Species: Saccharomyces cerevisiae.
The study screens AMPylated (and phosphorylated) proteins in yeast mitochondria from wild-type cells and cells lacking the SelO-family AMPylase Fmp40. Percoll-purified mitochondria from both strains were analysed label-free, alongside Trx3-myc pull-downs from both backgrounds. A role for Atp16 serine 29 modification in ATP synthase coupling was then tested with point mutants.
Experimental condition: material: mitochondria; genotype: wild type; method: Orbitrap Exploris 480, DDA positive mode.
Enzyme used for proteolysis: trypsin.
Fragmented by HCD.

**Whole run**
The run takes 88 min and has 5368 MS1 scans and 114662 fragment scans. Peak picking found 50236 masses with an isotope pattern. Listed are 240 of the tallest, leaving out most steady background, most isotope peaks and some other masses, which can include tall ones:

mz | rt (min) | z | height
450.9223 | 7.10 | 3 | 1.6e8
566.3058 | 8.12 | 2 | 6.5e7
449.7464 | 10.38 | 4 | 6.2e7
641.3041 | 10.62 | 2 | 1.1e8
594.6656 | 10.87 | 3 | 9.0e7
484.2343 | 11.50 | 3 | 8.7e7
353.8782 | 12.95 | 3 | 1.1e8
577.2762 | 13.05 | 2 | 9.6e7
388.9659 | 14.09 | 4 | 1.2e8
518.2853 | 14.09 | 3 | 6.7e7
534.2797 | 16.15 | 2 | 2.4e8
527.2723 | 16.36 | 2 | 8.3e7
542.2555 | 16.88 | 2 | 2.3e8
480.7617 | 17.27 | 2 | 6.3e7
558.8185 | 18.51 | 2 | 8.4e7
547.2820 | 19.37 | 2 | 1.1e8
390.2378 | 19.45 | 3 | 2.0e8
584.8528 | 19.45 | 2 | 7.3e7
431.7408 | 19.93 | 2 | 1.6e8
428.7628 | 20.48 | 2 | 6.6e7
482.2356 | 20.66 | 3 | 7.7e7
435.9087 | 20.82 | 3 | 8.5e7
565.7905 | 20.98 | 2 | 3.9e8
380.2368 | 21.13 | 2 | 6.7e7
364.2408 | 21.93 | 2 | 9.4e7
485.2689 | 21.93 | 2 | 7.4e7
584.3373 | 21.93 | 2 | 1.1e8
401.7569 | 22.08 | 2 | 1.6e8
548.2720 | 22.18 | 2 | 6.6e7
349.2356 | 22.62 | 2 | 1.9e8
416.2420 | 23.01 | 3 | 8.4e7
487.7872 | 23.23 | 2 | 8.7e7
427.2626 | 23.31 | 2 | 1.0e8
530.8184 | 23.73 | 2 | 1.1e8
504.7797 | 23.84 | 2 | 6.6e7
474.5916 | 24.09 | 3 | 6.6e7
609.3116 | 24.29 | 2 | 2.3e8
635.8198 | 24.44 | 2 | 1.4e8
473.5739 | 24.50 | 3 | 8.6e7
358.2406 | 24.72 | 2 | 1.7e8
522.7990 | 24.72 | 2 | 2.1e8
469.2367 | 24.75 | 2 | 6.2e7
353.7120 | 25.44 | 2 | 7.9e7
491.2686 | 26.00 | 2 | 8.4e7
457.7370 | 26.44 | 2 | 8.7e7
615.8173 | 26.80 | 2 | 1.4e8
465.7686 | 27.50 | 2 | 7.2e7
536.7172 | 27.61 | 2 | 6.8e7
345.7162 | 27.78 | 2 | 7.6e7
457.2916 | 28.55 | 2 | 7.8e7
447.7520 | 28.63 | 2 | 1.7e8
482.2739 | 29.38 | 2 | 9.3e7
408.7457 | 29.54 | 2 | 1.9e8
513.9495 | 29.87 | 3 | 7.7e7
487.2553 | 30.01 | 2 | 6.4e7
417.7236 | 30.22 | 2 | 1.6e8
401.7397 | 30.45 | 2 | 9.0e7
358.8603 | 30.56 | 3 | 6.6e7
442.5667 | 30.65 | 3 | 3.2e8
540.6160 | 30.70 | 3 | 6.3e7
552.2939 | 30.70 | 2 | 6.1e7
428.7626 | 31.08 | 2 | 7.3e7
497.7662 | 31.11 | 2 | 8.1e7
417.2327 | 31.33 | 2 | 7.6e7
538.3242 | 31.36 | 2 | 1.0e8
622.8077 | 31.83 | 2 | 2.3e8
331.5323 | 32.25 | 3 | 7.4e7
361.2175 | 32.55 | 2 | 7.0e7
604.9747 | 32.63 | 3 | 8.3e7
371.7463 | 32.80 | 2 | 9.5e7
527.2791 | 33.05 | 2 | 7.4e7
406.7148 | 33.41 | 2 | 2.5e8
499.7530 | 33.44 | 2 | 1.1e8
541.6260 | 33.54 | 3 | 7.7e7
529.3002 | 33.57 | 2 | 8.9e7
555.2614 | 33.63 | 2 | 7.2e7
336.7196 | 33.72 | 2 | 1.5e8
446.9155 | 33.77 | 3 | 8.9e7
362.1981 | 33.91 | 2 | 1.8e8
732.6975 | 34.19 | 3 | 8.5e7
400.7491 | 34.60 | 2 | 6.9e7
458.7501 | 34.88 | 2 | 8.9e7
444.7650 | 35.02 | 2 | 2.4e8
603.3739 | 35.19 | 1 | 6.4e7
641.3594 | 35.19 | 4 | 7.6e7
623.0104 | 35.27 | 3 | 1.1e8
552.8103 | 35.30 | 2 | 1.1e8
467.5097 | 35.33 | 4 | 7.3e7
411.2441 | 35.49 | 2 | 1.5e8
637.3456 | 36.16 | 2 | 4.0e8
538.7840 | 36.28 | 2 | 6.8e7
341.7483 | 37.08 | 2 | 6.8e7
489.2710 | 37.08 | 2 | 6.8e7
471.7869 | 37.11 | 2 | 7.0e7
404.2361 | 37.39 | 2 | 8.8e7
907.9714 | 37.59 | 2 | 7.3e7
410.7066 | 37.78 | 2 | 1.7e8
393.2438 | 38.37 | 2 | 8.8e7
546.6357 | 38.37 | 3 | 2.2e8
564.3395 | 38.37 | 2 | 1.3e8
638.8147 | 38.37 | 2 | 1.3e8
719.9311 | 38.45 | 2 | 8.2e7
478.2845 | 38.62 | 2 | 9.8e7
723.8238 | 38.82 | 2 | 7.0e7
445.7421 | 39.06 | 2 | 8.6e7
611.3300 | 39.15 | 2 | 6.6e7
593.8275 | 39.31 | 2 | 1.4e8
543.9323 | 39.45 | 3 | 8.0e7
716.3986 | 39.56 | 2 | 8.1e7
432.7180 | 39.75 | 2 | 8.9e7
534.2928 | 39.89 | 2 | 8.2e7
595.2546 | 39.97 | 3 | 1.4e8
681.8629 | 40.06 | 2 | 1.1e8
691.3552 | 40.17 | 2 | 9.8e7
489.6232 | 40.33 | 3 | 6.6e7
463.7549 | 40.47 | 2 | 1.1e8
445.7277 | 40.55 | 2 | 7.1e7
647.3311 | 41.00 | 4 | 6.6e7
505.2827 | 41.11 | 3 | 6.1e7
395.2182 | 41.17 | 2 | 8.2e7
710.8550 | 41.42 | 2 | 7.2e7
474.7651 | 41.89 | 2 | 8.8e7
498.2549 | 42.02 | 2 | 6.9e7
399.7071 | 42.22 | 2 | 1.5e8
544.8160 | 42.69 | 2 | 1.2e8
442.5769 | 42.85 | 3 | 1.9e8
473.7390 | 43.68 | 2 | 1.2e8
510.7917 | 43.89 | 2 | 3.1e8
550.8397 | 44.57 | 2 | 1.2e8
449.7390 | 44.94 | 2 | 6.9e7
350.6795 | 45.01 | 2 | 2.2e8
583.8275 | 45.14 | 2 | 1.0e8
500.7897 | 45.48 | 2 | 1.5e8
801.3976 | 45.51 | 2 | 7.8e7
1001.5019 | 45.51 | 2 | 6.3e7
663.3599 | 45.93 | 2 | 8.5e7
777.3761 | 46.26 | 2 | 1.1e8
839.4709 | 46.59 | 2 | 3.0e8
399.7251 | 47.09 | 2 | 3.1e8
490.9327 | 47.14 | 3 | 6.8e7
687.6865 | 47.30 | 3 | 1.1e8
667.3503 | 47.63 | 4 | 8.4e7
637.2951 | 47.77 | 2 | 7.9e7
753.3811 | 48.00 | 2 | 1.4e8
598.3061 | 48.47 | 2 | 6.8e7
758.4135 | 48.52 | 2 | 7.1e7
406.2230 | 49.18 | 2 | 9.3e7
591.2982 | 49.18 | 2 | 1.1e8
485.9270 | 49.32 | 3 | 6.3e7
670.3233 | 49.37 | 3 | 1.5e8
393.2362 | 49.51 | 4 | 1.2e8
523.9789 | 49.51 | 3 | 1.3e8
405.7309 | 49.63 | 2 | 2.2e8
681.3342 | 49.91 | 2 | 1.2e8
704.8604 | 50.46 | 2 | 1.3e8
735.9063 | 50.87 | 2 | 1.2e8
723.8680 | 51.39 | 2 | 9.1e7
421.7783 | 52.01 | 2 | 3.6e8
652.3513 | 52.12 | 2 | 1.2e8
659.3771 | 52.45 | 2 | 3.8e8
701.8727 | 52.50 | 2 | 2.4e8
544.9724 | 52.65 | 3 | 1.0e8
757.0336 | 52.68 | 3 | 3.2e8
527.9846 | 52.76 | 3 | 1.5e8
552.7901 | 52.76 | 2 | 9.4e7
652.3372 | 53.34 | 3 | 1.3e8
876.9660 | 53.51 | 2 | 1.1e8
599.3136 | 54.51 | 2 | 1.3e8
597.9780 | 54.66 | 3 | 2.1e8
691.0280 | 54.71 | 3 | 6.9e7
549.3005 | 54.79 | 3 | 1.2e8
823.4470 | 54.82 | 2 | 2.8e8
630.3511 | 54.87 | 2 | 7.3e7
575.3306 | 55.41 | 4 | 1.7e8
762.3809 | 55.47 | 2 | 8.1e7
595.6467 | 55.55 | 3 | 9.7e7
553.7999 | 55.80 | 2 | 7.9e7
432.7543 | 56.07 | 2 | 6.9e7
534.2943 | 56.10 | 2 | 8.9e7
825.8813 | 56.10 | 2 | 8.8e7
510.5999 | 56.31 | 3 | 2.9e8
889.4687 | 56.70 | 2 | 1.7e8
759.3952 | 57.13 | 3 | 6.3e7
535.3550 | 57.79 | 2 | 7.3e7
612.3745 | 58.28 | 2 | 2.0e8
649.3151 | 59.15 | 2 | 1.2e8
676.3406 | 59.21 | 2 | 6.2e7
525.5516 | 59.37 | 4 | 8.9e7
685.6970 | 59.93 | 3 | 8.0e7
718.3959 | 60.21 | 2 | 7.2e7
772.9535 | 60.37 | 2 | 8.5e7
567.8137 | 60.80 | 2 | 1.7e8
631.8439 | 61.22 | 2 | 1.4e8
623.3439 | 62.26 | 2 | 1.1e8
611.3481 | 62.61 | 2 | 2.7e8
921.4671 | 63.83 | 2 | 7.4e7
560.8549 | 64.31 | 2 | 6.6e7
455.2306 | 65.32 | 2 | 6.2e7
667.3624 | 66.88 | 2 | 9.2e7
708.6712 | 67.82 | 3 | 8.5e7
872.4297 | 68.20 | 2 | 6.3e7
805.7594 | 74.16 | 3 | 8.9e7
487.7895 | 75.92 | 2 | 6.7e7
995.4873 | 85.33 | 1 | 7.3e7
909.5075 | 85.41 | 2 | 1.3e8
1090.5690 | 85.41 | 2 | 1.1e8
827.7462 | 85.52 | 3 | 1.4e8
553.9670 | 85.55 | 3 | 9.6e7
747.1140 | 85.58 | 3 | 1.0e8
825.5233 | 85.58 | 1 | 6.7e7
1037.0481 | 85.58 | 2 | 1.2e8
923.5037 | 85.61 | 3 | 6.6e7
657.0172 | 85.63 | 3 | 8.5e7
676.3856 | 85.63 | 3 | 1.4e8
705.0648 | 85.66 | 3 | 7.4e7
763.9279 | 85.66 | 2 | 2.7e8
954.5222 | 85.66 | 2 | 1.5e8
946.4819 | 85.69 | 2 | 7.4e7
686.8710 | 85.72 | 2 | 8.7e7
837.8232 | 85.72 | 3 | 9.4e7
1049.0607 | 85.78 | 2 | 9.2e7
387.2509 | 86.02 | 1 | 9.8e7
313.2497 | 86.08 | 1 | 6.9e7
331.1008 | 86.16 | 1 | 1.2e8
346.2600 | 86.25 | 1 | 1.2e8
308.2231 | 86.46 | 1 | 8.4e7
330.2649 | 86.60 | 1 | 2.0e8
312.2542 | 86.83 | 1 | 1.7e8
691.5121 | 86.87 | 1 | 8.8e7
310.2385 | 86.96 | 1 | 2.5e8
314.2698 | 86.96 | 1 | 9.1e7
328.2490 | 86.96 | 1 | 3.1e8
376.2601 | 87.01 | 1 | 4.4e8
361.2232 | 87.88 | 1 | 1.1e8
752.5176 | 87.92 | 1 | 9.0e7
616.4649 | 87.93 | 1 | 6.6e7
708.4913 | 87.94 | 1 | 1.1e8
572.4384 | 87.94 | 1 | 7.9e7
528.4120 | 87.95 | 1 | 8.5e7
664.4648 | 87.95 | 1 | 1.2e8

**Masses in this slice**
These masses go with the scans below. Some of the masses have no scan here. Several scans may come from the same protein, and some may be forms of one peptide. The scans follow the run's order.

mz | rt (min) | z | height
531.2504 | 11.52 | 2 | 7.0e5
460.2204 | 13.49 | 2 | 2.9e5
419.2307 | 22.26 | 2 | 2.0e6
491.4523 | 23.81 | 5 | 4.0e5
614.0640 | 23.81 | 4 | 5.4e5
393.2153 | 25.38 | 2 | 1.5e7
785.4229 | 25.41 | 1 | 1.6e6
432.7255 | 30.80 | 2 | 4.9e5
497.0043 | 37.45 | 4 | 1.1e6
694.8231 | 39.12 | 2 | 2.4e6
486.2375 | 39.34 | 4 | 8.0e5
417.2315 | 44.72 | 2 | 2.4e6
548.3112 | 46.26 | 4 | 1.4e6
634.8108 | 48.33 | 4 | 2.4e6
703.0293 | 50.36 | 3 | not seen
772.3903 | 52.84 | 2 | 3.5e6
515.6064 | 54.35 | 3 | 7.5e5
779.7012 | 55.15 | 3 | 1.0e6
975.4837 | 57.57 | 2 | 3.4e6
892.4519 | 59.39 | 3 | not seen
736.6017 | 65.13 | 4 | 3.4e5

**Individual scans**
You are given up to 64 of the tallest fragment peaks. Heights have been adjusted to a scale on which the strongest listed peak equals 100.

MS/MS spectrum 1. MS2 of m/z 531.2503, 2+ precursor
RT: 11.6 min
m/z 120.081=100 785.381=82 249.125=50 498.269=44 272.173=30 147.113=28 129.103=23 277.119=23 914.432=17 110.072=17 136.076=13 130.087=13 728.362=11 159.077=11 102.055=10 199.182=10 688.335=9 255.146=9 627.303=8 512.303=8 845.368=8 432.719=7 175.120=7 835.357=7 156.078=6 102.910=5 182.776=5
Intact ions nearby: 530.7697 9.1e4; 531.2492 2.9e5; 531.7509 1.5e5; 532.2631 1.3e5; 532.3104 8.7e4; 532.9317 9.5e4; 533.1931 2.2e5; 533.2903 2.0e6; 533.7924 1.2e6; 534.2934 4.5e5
First choice: FEGTEPEPR
ID confidence: 0.99
Competing matches: n/a
Protein: Thiosulfate sulfurtransferase TUM1 (TUM1, Q08686)
Peak labels: F immonium 120.081, y7 785.381, a2 249.125, y4 498.269, y2 272.173, b2 277.119, y8 914.432, y6 728.362, int(GT) 159.077, E immonium 102.055, y2-NH3 255.146, y1 175.120

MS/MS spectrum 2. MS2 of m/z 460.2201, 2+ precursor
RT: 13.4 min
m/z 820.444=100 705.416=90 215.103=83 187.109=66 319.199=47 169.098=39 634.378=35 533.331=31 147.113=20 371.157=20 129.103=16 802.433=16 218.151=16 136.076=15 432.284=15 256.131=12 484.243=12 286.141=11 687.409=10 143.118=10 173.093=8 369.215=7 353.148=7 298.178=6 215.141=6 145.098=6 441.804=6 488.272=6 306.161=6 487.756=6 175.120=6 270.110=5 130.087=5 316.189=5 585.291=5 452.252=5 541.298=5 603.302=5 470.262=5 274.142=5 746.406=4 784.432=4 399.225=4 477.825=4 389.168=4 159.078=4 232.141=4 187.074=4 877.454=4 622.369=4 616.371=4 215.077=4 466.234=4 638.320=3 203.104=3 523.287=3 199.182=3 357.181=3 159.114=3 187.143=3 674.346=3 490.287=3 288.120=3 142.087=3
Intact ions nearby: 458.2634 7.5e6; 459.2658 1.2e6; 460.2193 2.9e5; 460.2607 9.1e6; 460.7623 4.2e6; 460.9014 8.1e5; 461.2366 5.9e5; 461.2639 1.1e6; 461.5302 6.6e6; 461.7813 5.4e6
First choice: EADNAIMR
ID confidence: 0.90
Competing matches: n/a
Protein: Large ribosomal subunit protein uL16m (MRPL16, P38064)
Peak labels: a2 173.093, y2 306.161, y1 175.120, y4 490.287, a3 288.120
Probable second peptide in the scan: VDATTITAK, charge 2, m/z 460.26; its peaks: y1 147.113, b2 215.103, y2 218.151, b3 286.141, y3 319.199, y4 432.284, y5 533.331, y6 634.378, y7 705.416, y8 820.444

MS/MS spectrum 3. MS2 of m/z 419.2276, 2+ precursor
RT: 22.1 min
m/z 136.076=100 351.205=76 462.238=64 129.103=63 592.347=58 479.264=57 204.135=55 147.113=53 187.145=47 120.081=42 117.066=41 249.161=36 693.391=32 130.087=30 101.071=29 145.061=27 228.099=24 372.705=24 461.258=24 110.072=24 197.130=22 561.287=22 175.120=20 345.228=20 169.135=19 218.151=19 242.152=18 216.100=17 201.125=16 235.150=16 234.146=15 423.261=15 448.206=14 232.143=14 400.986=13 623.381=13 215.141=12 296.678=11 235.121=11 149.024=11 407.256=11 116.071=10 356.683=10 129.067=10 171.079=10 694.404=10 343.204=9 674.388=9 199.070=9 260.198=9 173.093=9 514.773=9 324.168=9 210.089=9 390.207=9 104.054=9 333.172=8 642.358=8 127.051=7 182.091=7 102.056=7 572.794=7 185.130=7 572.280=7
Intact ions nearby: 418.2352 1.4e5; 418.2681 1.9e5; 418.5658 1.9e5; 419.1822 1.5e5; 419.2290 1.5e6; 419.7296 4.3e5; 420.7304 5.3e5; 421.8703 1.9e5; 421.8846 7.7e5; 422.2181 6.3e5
First choice: GSTLQFGK
ID confidence: 0.99
Competing matches: n/a
Protein: Large ribosomal subunit protein uL16m (MRPL16, P38064)
Peak labels: y3 351.205, y4-NH3 462.238, y1-H2O 129.103, y5 592.347, y4 479.264, y2 204.135, y1 147.113, int(TL-CO) 187.145, F immonium 120.081, a2 117.066, y6 693.391, y1-NH3 130.087, Q immonium 101.071, b2 145.061, b3-H2O 228.099, int(TL-H2O) 197.130, int(LQ) 242.152, int(TL) 215.141, y5^2 296.678, b2-H2O 127.051

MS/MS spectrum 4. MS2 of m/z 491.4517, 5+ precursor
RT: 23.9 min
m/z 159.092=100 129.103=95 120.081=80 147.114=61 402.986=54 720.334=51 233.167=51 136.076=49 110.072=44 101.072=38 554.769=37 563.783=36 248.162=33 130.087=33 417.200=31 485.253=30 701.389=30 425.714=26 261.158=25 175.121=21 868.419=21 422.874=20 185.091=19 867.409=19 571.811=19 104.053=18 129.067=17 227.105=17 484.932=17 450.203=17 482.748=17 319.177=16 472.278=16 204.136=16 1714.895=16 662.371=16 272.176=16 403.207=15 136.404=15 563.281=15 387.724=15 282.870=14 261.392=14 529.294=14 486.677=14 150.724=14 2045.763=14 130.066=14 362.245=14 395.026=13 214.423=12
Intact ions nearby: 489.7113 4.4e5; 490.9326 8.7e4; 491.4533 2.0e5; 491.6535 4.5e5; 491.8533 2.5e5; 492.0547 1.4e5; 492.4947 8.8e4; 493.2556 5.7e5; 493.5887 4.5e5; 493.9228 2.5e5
First choice: KRPSDEHFQWPEKSPDQITK
ID confidence: 0.90
Competing matches: n/a
Protein: Protein FMP25, mitochondrial (FMP25, Q08023)
Peak labels: W immonium 159.092, y1-H2O 129.103, F immonium 120.081, y1 147.114, H immonium 110.072, Q immonium 101.072, b9-NH3^2 554.769, y2 248.162, y1-NH3 130.087, b7-NH3^2 417.200, y6 701.389, b7^2 425.714, b14-NH3^2 868.419, y10^2 571.811, y4-NH3 472.278, b9^2 563.281

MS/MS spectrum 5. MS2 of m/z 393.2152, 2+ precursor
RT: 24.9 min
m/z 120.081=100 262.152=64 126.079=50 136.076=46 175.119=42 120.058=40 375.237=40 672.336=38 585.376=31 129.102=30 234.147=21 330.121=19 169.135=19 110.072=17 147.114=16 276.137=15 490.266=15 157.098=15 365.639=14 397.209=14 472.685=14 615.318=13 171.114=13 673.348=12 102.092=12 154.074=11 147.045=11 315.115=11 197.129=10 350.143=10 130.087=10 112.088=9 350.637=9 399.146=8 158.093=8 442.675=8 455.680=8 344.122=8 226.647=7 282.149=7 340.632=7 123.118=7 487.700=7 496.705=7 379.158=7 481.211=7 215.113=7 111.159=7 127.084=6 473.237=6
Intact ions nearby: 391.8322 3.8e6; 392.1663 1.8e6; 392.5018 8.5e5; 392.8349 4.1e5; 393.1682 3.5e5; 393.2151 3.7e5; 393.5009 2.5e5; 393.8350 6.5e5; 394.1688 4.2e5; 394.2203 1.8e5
First choice: LGAFYSK
ID confidence: 0.98
Competing matches: n/a
Protein: Mitochondrial division protein 1 (MDV1, P47025)
Peak labels: F immonium 120.081, Y immonium 136.076, y6 672.336, y1-H2O 129.102, y2 234.147, y1 147.114, int(GAF) 276.137, y3 397.209, y5 615.318, b2 171.114, y1-NH3 130.087

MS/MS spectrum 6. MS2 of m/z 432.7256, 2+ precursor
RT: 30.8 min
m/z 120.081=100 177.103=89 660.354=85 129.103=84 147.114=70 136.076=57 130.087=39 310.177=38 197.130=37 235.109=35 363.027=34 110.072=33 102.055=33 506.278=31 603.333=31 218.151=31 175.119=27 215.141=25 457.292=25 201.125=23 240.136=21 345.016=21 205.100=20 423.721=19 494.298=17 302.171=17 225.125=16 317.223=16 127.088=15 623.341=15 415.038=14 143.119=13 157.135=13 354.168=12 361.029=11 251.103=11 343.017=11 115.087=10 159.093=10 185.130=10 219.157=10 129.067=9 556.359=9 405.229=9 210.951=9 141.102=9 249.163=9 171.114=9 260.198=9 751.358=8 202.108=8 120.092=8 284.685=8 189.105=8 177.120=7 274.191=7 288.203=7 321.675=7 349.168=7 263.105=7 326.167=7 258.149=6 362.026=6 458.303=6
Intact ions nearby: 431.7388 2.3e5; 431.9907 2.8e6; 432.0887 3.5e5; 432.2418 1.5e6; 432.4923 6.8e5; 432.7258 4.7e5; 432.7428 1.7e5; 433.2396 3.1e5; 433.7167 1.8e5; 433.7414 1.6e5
First choice: GFGPTMVR
ID confidence: 0.99
Competing matches: n/a
Protein: Carrier protein YMC2, mitochondrial (YMC2, P38087)
Peak labels: F immonium 120.081, a2 177.103, y6 660.354, y4 506.278, y5 603.333, y1 175.119, b2 205.100, precursor-H2O^2 423.721, y5^2 302.171, y3 405.229, y2 274.191, y6-H2O^2 321.675

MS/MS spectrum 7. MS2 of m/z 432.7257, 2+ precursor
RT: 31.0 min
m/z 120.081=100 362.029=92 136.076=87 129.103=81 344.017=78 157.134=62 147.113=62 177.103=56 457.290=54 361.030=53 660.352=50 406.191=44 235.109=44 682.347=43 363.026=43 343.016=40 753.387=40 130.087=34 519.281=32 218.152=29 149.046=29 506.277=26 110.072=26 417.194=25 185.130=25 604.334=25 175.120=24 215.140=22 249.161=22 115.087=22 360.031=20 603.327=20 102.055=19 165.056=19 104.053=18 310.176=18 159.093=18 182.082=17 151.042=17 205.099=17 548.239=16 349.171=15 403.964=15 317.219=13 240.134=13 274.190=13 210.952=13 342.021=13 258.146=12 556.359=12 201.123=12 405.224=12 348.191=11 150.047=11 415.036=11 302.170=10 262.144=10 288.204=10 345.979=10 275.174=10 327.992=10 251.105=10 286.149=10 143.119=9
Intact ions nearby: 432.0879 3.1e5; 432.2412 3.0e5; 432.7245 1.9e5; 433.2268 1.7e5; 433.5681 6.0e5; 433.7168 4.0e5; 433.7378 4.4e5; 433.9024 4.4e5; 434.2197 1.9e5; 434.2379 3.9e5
Same precursor as scan 6 and at about the same time. The peaks in common include that scan's b2, y1, y2, y3, y4, y5, y5^2 and y6.
First choice: GFGPTMVR
ID confidence: 0.99
Competing matches: n/a
Protein: Carrier protein YMC2, mitochondrial (YMC2, P38087)
Peak labels: F immonium 120.081, a2 177.103, y6 660.352, y4 506.277, y1 175.120, y5 603.327, M immonium 104.053, b2 205.099, y2 274.190, y3 405.224, y5^2 302.170

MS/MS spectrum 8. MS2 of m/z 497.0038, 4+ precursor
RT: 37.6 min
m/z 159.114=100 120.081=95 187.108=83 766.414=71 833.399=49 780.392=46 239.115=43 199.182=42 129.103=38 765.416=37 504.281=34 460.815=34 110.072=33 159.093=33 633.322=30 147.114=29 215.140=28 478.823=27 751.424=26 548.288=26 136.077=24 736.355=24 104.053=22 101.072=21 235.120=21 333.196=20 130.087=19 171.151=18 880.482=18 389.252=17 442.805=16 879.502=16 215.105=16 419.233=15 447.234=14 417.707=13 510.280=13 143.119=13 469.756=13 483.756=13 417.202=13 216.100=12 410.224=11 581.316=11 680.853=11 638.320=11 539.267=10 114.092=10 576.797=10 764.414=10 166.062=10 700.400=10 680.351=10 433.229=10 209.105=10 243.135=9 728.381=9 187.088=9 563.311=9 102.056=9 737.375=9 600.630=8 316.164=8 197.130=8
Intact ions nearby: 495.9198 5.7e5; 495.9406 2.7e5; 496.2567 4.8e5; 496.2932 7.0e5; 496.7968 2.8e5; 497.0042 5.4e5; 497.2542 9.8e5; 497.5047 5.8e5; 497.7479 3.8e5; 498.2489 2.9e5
First choice: SVTHAFKPHFPGMTNWK
ID confidence: 0.99
Competing matches: n/a
Protein: Protein FMP25, mitochondrial (FMP25, Q08023)
Peak labels: a2 159.114, F immonium 120.081, b2 187.108, y7 833.399, int(TH) 239.115, y1-H2O 129.103, H immonium 110.072, W immonium 159.093, y16^3 633.322, y1 147.114, y4 548.288, y6 736.355, M immonium 104.053, int(PH) 235.120, y2 333.196, y1-NH3 130.087, y3 447.234, y7^2+i 417.707, int(FKPH) 510.280, y7^2 417.202, int(TN) 216.100, b10^2 576.797, int(HA) 209.105, y2-NH3 316.164

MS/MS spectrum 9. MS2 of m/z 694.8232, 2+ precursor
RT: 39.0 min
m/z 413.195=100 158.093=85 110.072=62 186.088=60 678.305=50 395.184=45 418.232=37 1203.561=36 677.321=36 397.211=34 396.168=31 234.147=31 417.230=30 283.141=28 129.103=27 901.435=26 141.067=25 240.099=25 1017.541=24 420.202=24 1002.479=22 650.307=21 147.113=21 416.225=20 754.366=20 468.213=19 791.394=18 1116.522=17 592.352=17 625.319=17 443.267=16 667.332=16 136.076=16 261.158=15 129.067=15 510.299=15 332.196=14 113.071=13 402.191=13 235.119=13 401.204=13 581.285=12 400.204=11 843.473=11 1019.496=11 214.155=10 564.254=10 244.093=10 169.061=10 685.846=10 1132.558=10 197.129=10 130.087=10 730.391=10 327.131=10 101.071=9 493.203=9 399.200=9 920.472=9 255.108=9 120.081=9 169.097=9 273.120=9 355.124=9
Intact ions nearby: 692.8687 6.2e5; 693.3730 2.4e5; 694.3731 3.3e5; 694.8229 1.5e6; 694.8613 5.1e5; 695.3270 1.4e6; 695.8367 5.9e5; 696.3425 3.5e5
First choice: NASNTFEDIYSK
ID confidence: 0.99
Competing matches: n/a
Protein: Mitochondrial division protein 1 (MDV1, P47025)
Peak labels: a2 158.093, b2 186.088, y10 1203.561, y3 397.211, y2 234.147, y1-H2O 129.103, y7 901.435, y8 1002.479, y1 147.113, y6 754.366, y9 1116.522, y5 625.319, Y immonium 136.076, y4 510.299, b2-NH3 169.061, y1-NH3 130.087, b3-H2O 255.108, F immonium 120.081, b3 273.120

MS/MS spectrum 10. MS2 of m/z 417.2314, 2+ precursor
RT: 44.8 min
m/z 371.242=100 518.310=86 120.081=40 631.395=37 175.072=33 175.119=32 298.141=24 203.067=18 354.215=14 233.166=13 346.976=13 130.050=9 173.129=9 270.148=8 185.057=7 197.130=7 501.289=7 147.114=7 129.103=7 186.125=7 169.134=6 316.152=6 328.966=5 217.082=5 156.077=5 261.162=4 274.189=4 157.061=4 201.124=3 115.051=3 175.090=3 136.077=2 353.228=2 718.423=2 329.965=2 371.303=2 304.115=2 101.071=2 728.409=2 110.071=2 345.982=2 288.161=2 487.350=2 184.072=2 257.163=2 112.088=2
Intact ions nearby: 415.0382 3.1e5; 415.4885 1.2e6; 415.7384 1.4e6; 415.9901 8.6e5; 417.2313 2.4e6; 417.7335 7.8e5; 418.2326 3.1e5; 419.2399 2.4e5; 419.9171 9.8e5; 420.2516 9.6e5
First choice: DSLFPVR
ID confidence: 0.99
Competing matches: n/a
Protein: Protein FMP25, mitochondrial (FMP25, Q08023)
Peak labels: y3 371.242, y4 518.310, F immonium 120.081, y5 631.395, a2 175.072, y1 175.119, b3-H2O 298.141, b2 203.067, y3-NH3 354.215, int(LF-CO) 233.166, int(SL-CO) 173.129, b2-H2O 185.057, int(PV) 197.130, y4-NH3 501.289, int(PV-CO) 169.134, b3 316.152, int(LF) 261.162, y2 274.189, int(SL) 201.124, y3-H2O 353.228, y6 718.423, y2-NH3 257.163, R-NH3 immonium 112.088

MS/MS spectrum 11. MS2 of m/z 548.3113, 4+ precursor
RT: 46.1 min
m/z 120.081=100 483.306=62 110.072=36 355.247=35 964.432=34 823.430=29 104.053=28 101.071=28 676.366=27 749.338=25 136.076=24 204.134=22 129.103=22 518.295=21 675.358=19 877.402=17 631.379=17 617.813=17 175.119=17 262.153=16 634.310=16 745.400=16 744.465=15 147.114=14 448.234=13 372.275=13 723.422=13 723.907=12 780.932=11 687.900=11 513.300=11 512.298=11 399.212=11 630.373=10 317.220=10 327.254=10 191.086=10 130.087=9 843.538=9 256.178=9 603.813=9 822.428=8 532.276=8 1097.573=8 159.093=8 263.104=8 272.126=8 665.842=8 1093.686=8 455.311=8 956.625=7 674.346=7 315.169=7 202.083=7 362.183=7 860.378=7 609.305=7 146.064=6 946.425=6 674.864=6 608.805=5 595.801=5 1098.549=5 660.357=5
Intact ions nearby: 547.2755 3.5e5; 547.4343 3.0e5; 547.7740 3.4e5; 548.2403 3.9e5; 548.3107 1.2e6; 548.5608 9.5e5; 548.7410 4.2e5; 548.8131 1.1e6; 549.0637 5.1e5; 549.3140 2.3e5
First choice: RVVQFDAGSHHLVLLSNLGK
ID confidence: 0.99
Competing matches: n/a
Protein: Protein FMP25, mitochondrial (FMP25, Q08023)
Peak labels: F immonium 120.081, b4 483.306, H immonium 110.072, b3 355.247, Q immonium 101.071, y2 204.134, y1-H2O 129.103, y5 518.295, y6 631.379, b11^2 617.813, b6 745.400, y7 744.465, y1 147.114, y14^2 723.422, y15^2 780.932, y13^2 687.900, b5 630.373, y3 317.220, a3 327.254, y1-NH3 130.087, y8 843.538, b2 256.178, int(FD) 263.104, b12-NH3^2 665.842, y10 1093.686, a4 455.311, y9 956.625, b12^2 674.346, int(LSN) 315.169, int(SN) 202.083, b11-NH3^2 609.305, b11-H2O^2 608.805
Probable second peptide in the scan: MSQDWWSR, charge 2, m/z 548.24; its peaks: y1 175.119, y2 262.153, y3 448.234, y4 634.310, y5 749.338, y6 877.402, y7 964.432

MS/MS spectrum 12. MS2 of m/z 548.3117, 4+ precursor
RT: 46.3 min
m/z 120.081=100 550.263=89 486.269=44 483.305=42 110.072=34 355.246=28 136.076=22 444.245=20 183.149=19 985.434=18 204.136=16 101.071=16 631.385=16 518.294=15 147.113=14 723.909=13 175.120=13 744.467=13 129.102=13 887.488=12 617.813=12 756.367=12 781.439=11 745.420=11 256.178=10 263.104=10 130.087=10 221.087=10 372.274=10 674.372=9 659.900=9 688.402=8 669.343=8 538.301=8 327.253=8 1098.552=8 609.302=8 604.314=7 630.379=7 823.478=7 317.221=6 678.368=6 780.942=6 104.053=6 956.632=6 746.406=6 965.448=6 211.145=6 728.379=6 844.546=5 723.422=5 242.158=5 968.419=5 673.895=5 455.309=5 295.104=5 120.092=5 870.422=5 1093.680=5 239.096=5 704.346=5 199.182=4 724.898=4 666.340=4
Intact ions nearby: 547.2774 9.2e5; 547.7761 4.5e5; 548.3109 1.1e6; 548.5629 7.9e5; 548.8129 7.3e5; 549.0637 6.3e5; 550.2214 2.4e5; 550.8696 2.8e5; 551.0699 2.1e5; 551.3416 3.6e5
Same precursor as scan 11 and at about the same time. Shared peaks include that scan's y3, y5, y6, y7, y9, y10, y14^2 and y15^2.
First choice: RVVQFDAGSHHLVLLSNLGK
ID confidence: 0.99
Competing matches: n/a
Protein: Protein FMP25, mitochondrial (FMP25, Q08023)
Peak labels: F immonium 120.081, b4 483.305, H immonium 110.072, b3 355.246, y2 204.136, Q immonium 101.071, y6 631.385, y5 518.294, y1 147.113, y7 744.467, y1-H2O 129.102, b11^2 617.813, y15^2+i 781.439, b2 256.178, int(FD) 263.104, y1-NH3 130.087, a3 327.253, b11-NH3^2 609.302, b5 630.379, y3 317.221, y15^2 780.942, y9 956.632, b6-NH3 728.379, y14^2 723.422, b4^2 242.158, a4 455.309, y10 1093.680

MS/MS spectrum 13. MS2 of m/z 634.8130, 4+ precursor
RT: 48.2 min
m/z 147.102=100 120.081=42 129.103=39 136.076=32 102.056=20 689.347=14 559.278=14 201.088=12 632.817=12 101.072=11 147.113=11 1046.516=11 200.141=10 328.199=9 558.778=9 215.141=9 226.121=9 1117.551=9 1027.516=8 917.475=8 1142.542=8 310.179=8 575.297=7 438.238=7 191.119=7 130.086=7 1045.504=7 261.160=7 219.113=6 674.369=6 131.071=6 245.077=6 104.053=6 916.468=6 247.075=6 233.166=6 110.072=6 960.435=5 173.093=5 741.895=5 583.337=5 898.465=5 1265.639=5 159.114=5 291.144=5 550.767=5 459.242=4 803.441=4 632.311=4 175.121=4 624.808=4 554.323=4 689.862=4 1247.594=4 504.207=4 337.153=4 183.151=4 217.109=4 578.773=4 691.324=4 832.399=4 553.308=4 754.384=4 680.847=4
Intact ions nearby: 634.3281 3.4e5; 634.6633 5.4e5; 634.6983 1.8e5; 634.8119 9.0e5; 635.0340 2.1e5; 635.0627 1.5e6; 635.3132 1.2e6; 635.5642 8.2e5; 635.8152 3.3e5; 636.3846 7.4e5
First choice: AKQPQYDEAELFAENINHGAYK
ID confidence: 0.99
Competing matches: n/a
Protein: Protein FMP25, mitochondrial (FMP25, Q08023)
Peak labels: F immonium 120.081, y1-H2O 129.103, Y immonium 136.076, E immonium 102.056, y6 689.347, Q immonium 101.072, y1 147.113, b2 200.141, b3 328.199, y10^2 558.778, y2 310.179, y5 575.297, y4 438.238, y1-NH3 130.086, y9 1045.504, y8 916.468, H immonium 110.072, b8 960.435, y11^2 632.311, b5 553.308

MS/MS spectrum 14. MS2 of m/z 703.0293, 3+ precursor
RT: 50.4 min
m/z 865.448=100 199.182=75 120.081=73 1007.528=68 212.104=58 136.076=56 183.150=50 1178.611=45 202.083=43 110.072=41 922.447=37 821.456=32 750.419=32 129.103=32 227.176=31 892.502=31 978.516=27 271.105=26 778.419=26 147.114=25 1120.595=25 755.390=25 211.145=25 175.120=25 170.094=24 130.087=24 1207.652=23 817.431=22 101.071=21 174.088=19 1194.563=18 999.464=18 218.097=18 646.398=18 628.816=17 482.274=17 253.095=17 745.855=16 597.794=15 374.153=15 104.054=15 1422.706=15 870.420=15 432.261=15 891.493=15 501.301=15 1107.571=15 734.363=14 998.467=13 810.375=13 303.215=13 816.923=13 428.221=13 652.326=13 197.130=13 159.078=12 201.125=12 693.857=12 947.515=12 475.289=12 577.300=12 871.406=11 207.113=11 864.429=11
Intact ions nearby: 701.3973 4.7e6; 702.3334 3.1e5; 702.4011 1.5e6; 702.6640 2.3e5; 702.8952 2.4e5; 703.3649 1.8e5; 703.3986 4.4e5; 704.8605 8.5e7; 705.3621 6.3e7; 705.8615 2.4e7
First choice: ASAFPPIAEGSMDSVTIEKR with an M+1 precursor
ID confidence: 0.90
Competing matches: n/a
Protein: Probable electron transfer flavoprotein subunit alpha, mitochondrial (AIM45, Q12480)
Peak labels: y16^2 865.448, F immonium 120.081, b3-H2O 212.104, y1 175.120, y15^2+i 817.431, y5 646.398, M immonium 104.054, y13 1422.706, y3 432.261, y2 303.215, y15^2 816.923, b2 159.078, y8 947.515

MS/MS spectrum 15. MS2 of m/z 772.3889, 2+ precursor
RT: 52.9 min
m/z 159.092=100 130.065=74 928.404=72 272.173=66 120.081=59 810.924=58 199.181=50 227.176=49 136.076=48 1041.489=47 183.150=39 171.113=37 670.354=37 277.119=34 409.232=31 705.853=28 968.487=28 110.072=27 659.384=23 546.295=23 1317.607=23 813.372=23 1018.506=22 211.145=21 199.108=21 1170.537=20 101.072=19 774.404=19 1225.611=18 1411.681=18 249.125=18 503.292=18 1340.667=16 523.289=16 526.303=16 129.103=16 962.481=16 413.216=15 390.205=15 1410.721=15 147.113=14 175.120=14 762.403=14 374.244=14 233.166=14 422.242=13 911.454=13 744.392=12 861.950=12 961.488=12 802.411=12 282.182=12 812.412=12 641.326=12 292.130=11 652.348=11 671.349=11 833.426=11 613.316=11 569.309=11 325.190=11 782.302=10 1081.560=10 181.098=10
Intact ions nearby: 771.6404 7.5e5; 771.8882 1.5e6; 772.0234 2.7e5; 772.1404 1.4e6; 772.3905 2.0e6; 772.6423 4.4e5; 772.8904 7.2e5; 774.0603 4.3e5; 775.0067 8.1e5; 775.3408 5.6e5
First choice: ILFEIN[+0.9840]GDDLHEK
ID confidence: 0.99
Competing matches: n/a
Protein: Large ribosomal subunit protein uL16m (MRPL16, P38064)
Peak labels: y8 928.404, F immonium 120.081, a2 199.181, b2 227.176, y9 1041.489, H immonium 110.072, y11 1317.607, y7 813.372, y10 1170.537, b4 503.292, y4 526.303, y1-H2O 129.103, y3 413.216, int(LFE) 390.205, y1 147.113, b3 374.244, y5 641.326

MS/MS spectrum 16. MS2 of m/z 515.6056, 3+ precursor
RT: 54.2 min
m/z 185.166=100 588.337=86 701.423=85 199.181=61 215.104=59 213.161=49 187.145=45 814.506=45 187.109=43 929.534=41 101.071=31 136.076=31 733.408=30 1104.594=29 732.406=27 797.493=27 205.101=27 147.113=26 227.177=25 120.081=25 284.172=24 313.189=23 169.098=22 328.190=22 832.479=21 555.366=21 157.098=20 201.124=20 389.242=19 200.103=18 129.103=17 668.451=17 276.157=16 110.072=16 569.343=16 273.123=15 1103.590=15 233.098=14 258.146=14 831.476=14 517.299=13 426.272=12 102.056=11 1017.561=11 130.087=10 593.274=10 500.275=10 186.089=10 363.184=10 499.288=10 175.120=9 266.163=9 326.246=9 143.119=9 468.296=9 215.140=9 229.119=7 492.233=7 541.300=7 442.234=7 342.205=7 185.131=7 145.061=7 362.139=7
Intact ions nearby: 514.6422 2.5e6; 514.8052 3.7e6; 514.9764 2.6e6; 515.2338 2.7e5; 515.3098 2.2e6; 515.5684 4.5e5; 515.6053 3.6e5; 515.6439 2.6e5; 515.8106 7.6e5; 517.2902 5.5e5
First choice: TLSTTASAFLNYQK
ID confidence: 0.60
Competing matches: none of these (0.40)
Protein: Mitochondrial division protein 1 (MDV1, P47025), if the peptide is right
Peak labels: a2 187.145, Q immonium 101.071, Y immonium 136.076, y1 147.113, F immonium 120.081, y1-H2O 129.103, y2-NH3 258.146, y1-NH3 130.087, b2 215.140, y7^2 442.234
Probable second peptide in the scan: LVLLSGQVYTALHK, charge 3, m/z 514.64; its peaks: b2 213.161, y2 284.172, b3 326.246, y4 468.296, y5 569.343, y6 732.406, y7 831.476, y10 1103.590

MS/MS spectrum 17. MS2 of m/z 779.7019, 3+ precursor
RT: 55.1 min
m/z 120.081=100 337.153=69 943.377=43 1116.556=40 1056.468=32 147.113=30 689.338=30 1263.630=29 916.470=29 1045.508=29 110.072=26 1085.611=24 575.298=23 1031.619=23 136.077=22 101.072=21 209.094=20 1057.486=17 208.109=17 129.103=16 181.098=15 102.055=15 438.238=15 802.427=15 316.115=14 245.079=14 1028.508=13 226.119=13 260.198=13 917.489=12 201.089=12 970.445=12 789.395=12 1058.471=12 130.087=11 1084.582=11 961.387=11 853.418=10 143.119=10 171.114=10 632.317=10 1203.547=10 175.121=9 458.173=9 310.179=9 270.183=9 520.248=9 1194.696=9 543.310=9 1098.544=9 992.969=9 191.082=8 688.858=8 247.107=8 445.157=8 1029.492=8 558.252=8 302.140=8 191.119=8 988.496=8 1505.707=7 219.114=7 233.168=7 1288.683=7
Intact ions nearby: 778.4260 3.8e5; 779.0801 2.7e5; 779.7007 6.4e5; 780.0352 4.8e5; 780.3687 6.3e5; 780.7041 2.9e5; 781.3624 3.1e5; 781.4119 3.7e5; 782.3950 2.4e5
Relative to scan 13, this peptide measures about 199.14 Da lighter. Recurring here: scan 13's y1, y2, y4, y5, y6, y8, y9 and y11^2.
First choice: QPQYDEAELFAENINHGAYK
ID confidence: 0.99
Competing matches: n/a
Protein: Protein FMP25, mitochondrial (FMP25, Q08023)
Peak labels: F immonium 120.081, b3-NH3 337.153, b8-H2O 943.377, y10 1116.556, b9-H2O 1056.468, y1 147.113, y6 689.338, y11 1263.630, y8 916.470, y9 1045.508, H immonium 110.072, y5 575.298, Y immonium 136.077, a1 101.072, b2-NH3 209.094, b2-H2O 208.109, y1-H2O 129.103, E immonium 102.055, y4 438.238, y7 802.427, int(DEA) 316.115, int(DE) 245.079, b2 226.119, int(EA) 201.089, b17-NH3^2 970.445, y1-NH3 130.087, b8 961.387, y15^2 853.418, y11^2 632.317, b10-H2O 1203.547, y2 310.179, y10-H2O 1098.544, y12^2 688.858, int(DEAE) 445.157, int(FA-CO) 191.119, int(FA) 219.114

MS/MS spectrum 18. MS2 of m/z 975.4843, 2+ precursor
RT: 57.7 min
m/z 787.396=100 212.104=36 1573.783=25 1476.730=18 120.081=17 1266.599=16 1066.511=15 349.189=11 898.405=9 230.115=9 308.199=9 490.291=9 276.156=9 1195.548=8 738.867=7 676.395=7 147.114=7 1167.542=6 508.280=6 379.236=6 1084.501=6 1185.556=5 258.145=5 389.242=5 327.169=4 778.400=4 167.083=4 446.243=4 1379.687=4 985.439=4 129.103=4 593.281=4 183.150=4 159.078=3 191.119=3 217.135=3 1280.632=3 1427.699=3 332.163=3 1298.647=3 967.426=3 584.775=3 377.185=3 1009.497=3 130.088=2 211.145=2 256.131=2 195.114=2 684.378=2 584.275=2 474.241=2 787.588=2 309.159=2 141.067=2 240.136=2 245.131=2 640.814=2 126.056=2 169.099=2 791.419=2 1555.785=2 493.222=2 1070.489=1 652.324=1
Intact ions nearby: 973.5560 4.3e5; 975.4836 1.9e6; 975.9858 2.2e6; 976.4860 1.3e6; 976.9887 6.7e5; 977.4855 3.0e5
First choice: ASAFPPIAEGSMDSVTIEK
ID confidence: 0.99
Competing matches: n/a
Protein: Probable electron transfer flavoprotein subunit alpha, mitochondrial (AIM45, Q12480)
Peak labels: y15^2 787.396, b3-H2O 212.104, y15 1573.783, y14 1476.730, F immonium 120.081, y12 1266.599, y10 1066.511, a4 349.189, b3 230.115, int(PPI) 308.199, y4 490.291, y2 276.156, y11 1195.548, y14^2 738.867, y6 676.395, y1 147.114, int(PPIAE) 508.280, int(PPIA) 379.236, y2-H2O 258.145, y3 389.242, y15-H2O^2 778.400, a5 446.243, y13 1379.687, y1-H2O 129.103, int(PI-CO) 183.150, b2 159.078, int(FP-CO) 217.135, b4 377.185, y9 1009.497, y1-NH3 130.088, int(PI) 211.145, int(PP) 195.114, b7 684.378, b5 474.241, b2-H2O 141.067, int(FP) 245.131, y7 791.419, y15-H2O 1555.785

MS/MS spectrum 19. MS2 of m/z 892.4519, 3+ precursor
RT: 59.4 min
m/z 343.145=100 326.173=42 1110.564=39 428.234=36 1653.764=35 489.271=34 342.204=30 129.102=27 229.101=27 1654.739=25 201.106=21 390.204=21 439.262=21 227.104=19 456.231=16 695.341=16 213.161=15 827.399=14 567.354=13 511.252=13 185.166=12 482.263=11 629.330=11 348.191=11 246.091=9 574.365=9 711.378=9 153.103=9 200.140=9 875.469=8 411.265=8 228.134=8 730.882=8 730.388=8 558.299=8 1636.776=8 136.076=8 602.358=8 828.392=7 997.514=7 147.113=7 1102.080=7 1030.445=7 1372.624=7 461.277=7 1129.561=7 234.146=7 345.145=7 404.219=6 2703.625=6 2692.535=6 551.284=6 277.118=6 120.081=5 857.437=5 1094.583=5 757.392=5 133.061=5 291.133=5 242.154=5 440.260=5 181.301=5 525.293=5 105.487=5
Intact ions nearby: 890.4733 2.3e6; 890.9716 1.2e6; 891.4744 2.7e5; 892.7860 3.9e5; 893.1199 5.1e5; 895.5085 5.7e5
First choice: PMNIPEVLKPGQDTTDLDSIYNSK
ID confidence: 0.90
Competing matches: n/a
Protein: Protein FMP25, mitochondrial (FMP25, Q08023)
Peak labels: b3 343.145, int(PEV) 326.173, y20^2 1110.564, a4 428.234, y15 1653.764, int(EVL) 342.204, y1-H2O 129.102, b2 229.101, a2 201.106, b4 456.231, y15^2 827.399, int(PEVLK) 567.354, y4 511.252, y3 348.191, y6 711.378, Y immonium 136.076, y18^2 997.514, y1 147.113, y2 234.146, int(QDT) 345.145

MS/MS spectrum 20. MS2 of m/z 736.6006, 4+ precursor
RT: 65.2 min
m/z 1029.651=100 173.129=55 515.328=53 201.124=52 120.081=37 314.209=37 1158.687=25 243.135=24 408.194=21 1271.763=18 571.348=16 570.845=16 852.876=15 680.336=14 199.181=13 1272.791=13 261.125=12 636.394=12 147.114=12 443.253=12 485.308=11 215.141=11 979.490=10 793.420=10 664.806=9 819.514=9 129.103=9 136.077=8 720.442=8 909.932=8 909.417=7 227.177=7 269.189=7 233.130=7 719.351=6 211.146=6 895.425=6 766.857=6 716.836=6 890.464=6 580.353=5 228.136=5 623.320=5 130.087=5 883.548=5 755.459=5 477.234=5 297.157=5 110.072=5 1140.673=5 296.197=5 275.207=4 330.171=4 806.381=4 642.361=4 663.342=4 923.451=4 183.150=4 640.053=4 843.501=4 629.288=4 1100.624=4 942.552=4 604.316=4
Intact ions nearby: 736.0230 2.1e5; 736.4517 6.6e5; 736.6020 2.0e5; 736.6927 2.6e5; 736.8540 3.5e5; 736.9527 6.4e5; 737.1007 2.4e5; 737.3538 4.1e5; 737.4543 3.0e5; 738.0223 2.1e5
First choice: KPGSTSDHHYFAFGN[+0.9840]GLFGELGNNTFK
ID confidence: 0.90
Competing matches: n/a
Protein: Protein FMP25, mitochondrial (FMP25, Q08023)
Peak labels: F immonium 120.081, b16^2 852.876, y6 680.336, y1 147.114, y9 979.490, y7 793.420, b12^2 664.806, y1-H2O 129.103, Y immonium 136.077, b17^2 909.417, b14^2 766.857, y5 623.320, y1-NH3 130.087, H immonium 110.072, b11^2 629.288

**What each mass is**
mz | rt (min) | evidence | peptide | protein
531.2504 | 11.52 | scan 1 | FEGTEPEPR | TUM1
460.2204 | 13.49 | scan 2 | EADNAIMR | MRPL16
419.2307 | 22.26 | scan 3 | GSTLQFGK | MRPL16
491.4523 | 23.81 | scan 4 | KRPSDEHFQWPEKSPDQITK | FMP25
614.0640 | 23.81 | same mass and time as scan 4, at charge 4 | KRPSDEHFQWPEKSPDQITK | FMP25
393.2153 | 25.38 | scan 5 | LGAFYSK | MDV1
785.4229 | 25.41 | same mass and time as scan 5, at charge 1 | LGAFYSK | MDV1
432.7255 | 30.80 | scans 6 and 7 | GFGPTMVR | YMC2
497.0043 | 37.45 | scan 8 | SVTHAFKPHFPGMTNWK | FMP25
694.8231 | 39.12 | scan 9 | NASNTFEDIYSK | MDV1
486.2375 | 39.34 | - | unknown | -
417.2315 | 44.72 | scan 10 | DSLFPVR | FMP25
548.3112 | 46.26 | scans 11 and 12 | RVVQFDAGSHHLVLLSNLGK | FMP25
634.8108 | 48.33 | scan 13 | AKQPQYDEAELFAENINHGAYK | FMP25
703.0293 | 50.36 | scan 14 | ASAFPPIAEGSMDSVTIEKR with an M+1 precursor | AIM45
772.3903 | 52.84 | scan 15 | ILFEIN[+0.9840]GDDLHEK | MRPL16
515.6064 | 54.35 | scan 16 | TLSTTASAFLNYQK (uncertain) | MDV1, if the peptide is right
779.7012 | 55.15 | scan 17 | QPQYDEAELFAENINHGAYK | FMP25
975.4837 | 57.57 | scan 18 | ASAFPPIAEGSMDSVTIEK | AIM45
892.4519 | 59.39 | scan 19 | PMNIPEVLKPGQDTTDLDSIYNSK | FMP25
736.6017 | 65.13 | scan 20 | KPGSTSDHHYFAFGN[+0.9840]GLFGELGNNTFK | FMP25

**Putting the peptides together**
- Scans 2, 3 and 15: 3 peptides of Large ribosomal subunit protein uL16m (MRPL16, P38064). These scans cover residues 66-73, 92-99 and 147-159 of its 232 residues.
- Scans 4, 8, 10, 11, 12, 13, 17, 19 and 20: 8 peptides of Protein FMP25, mitochondrial (FMP25, Q08023). These scans cover residues 26-47, 50-69, 172-178, 296-315, 420-436, 453-479 and 538-561 of its 583 residues.
- Scans 5 and 9: 2 peptides of Mitochondrial division protein 1 (MDV1, P47025). These scans cover residues 70-81 and 362-368 of its 714 residues. Scan 16 may belong here too.
- Scans 14 and 18: 2 peptides of Probable electron transfer flavoprotein subunit alpha, mitochondrial (AIM45, Q12480). These scans cover residues 177-196 of its 344 residues.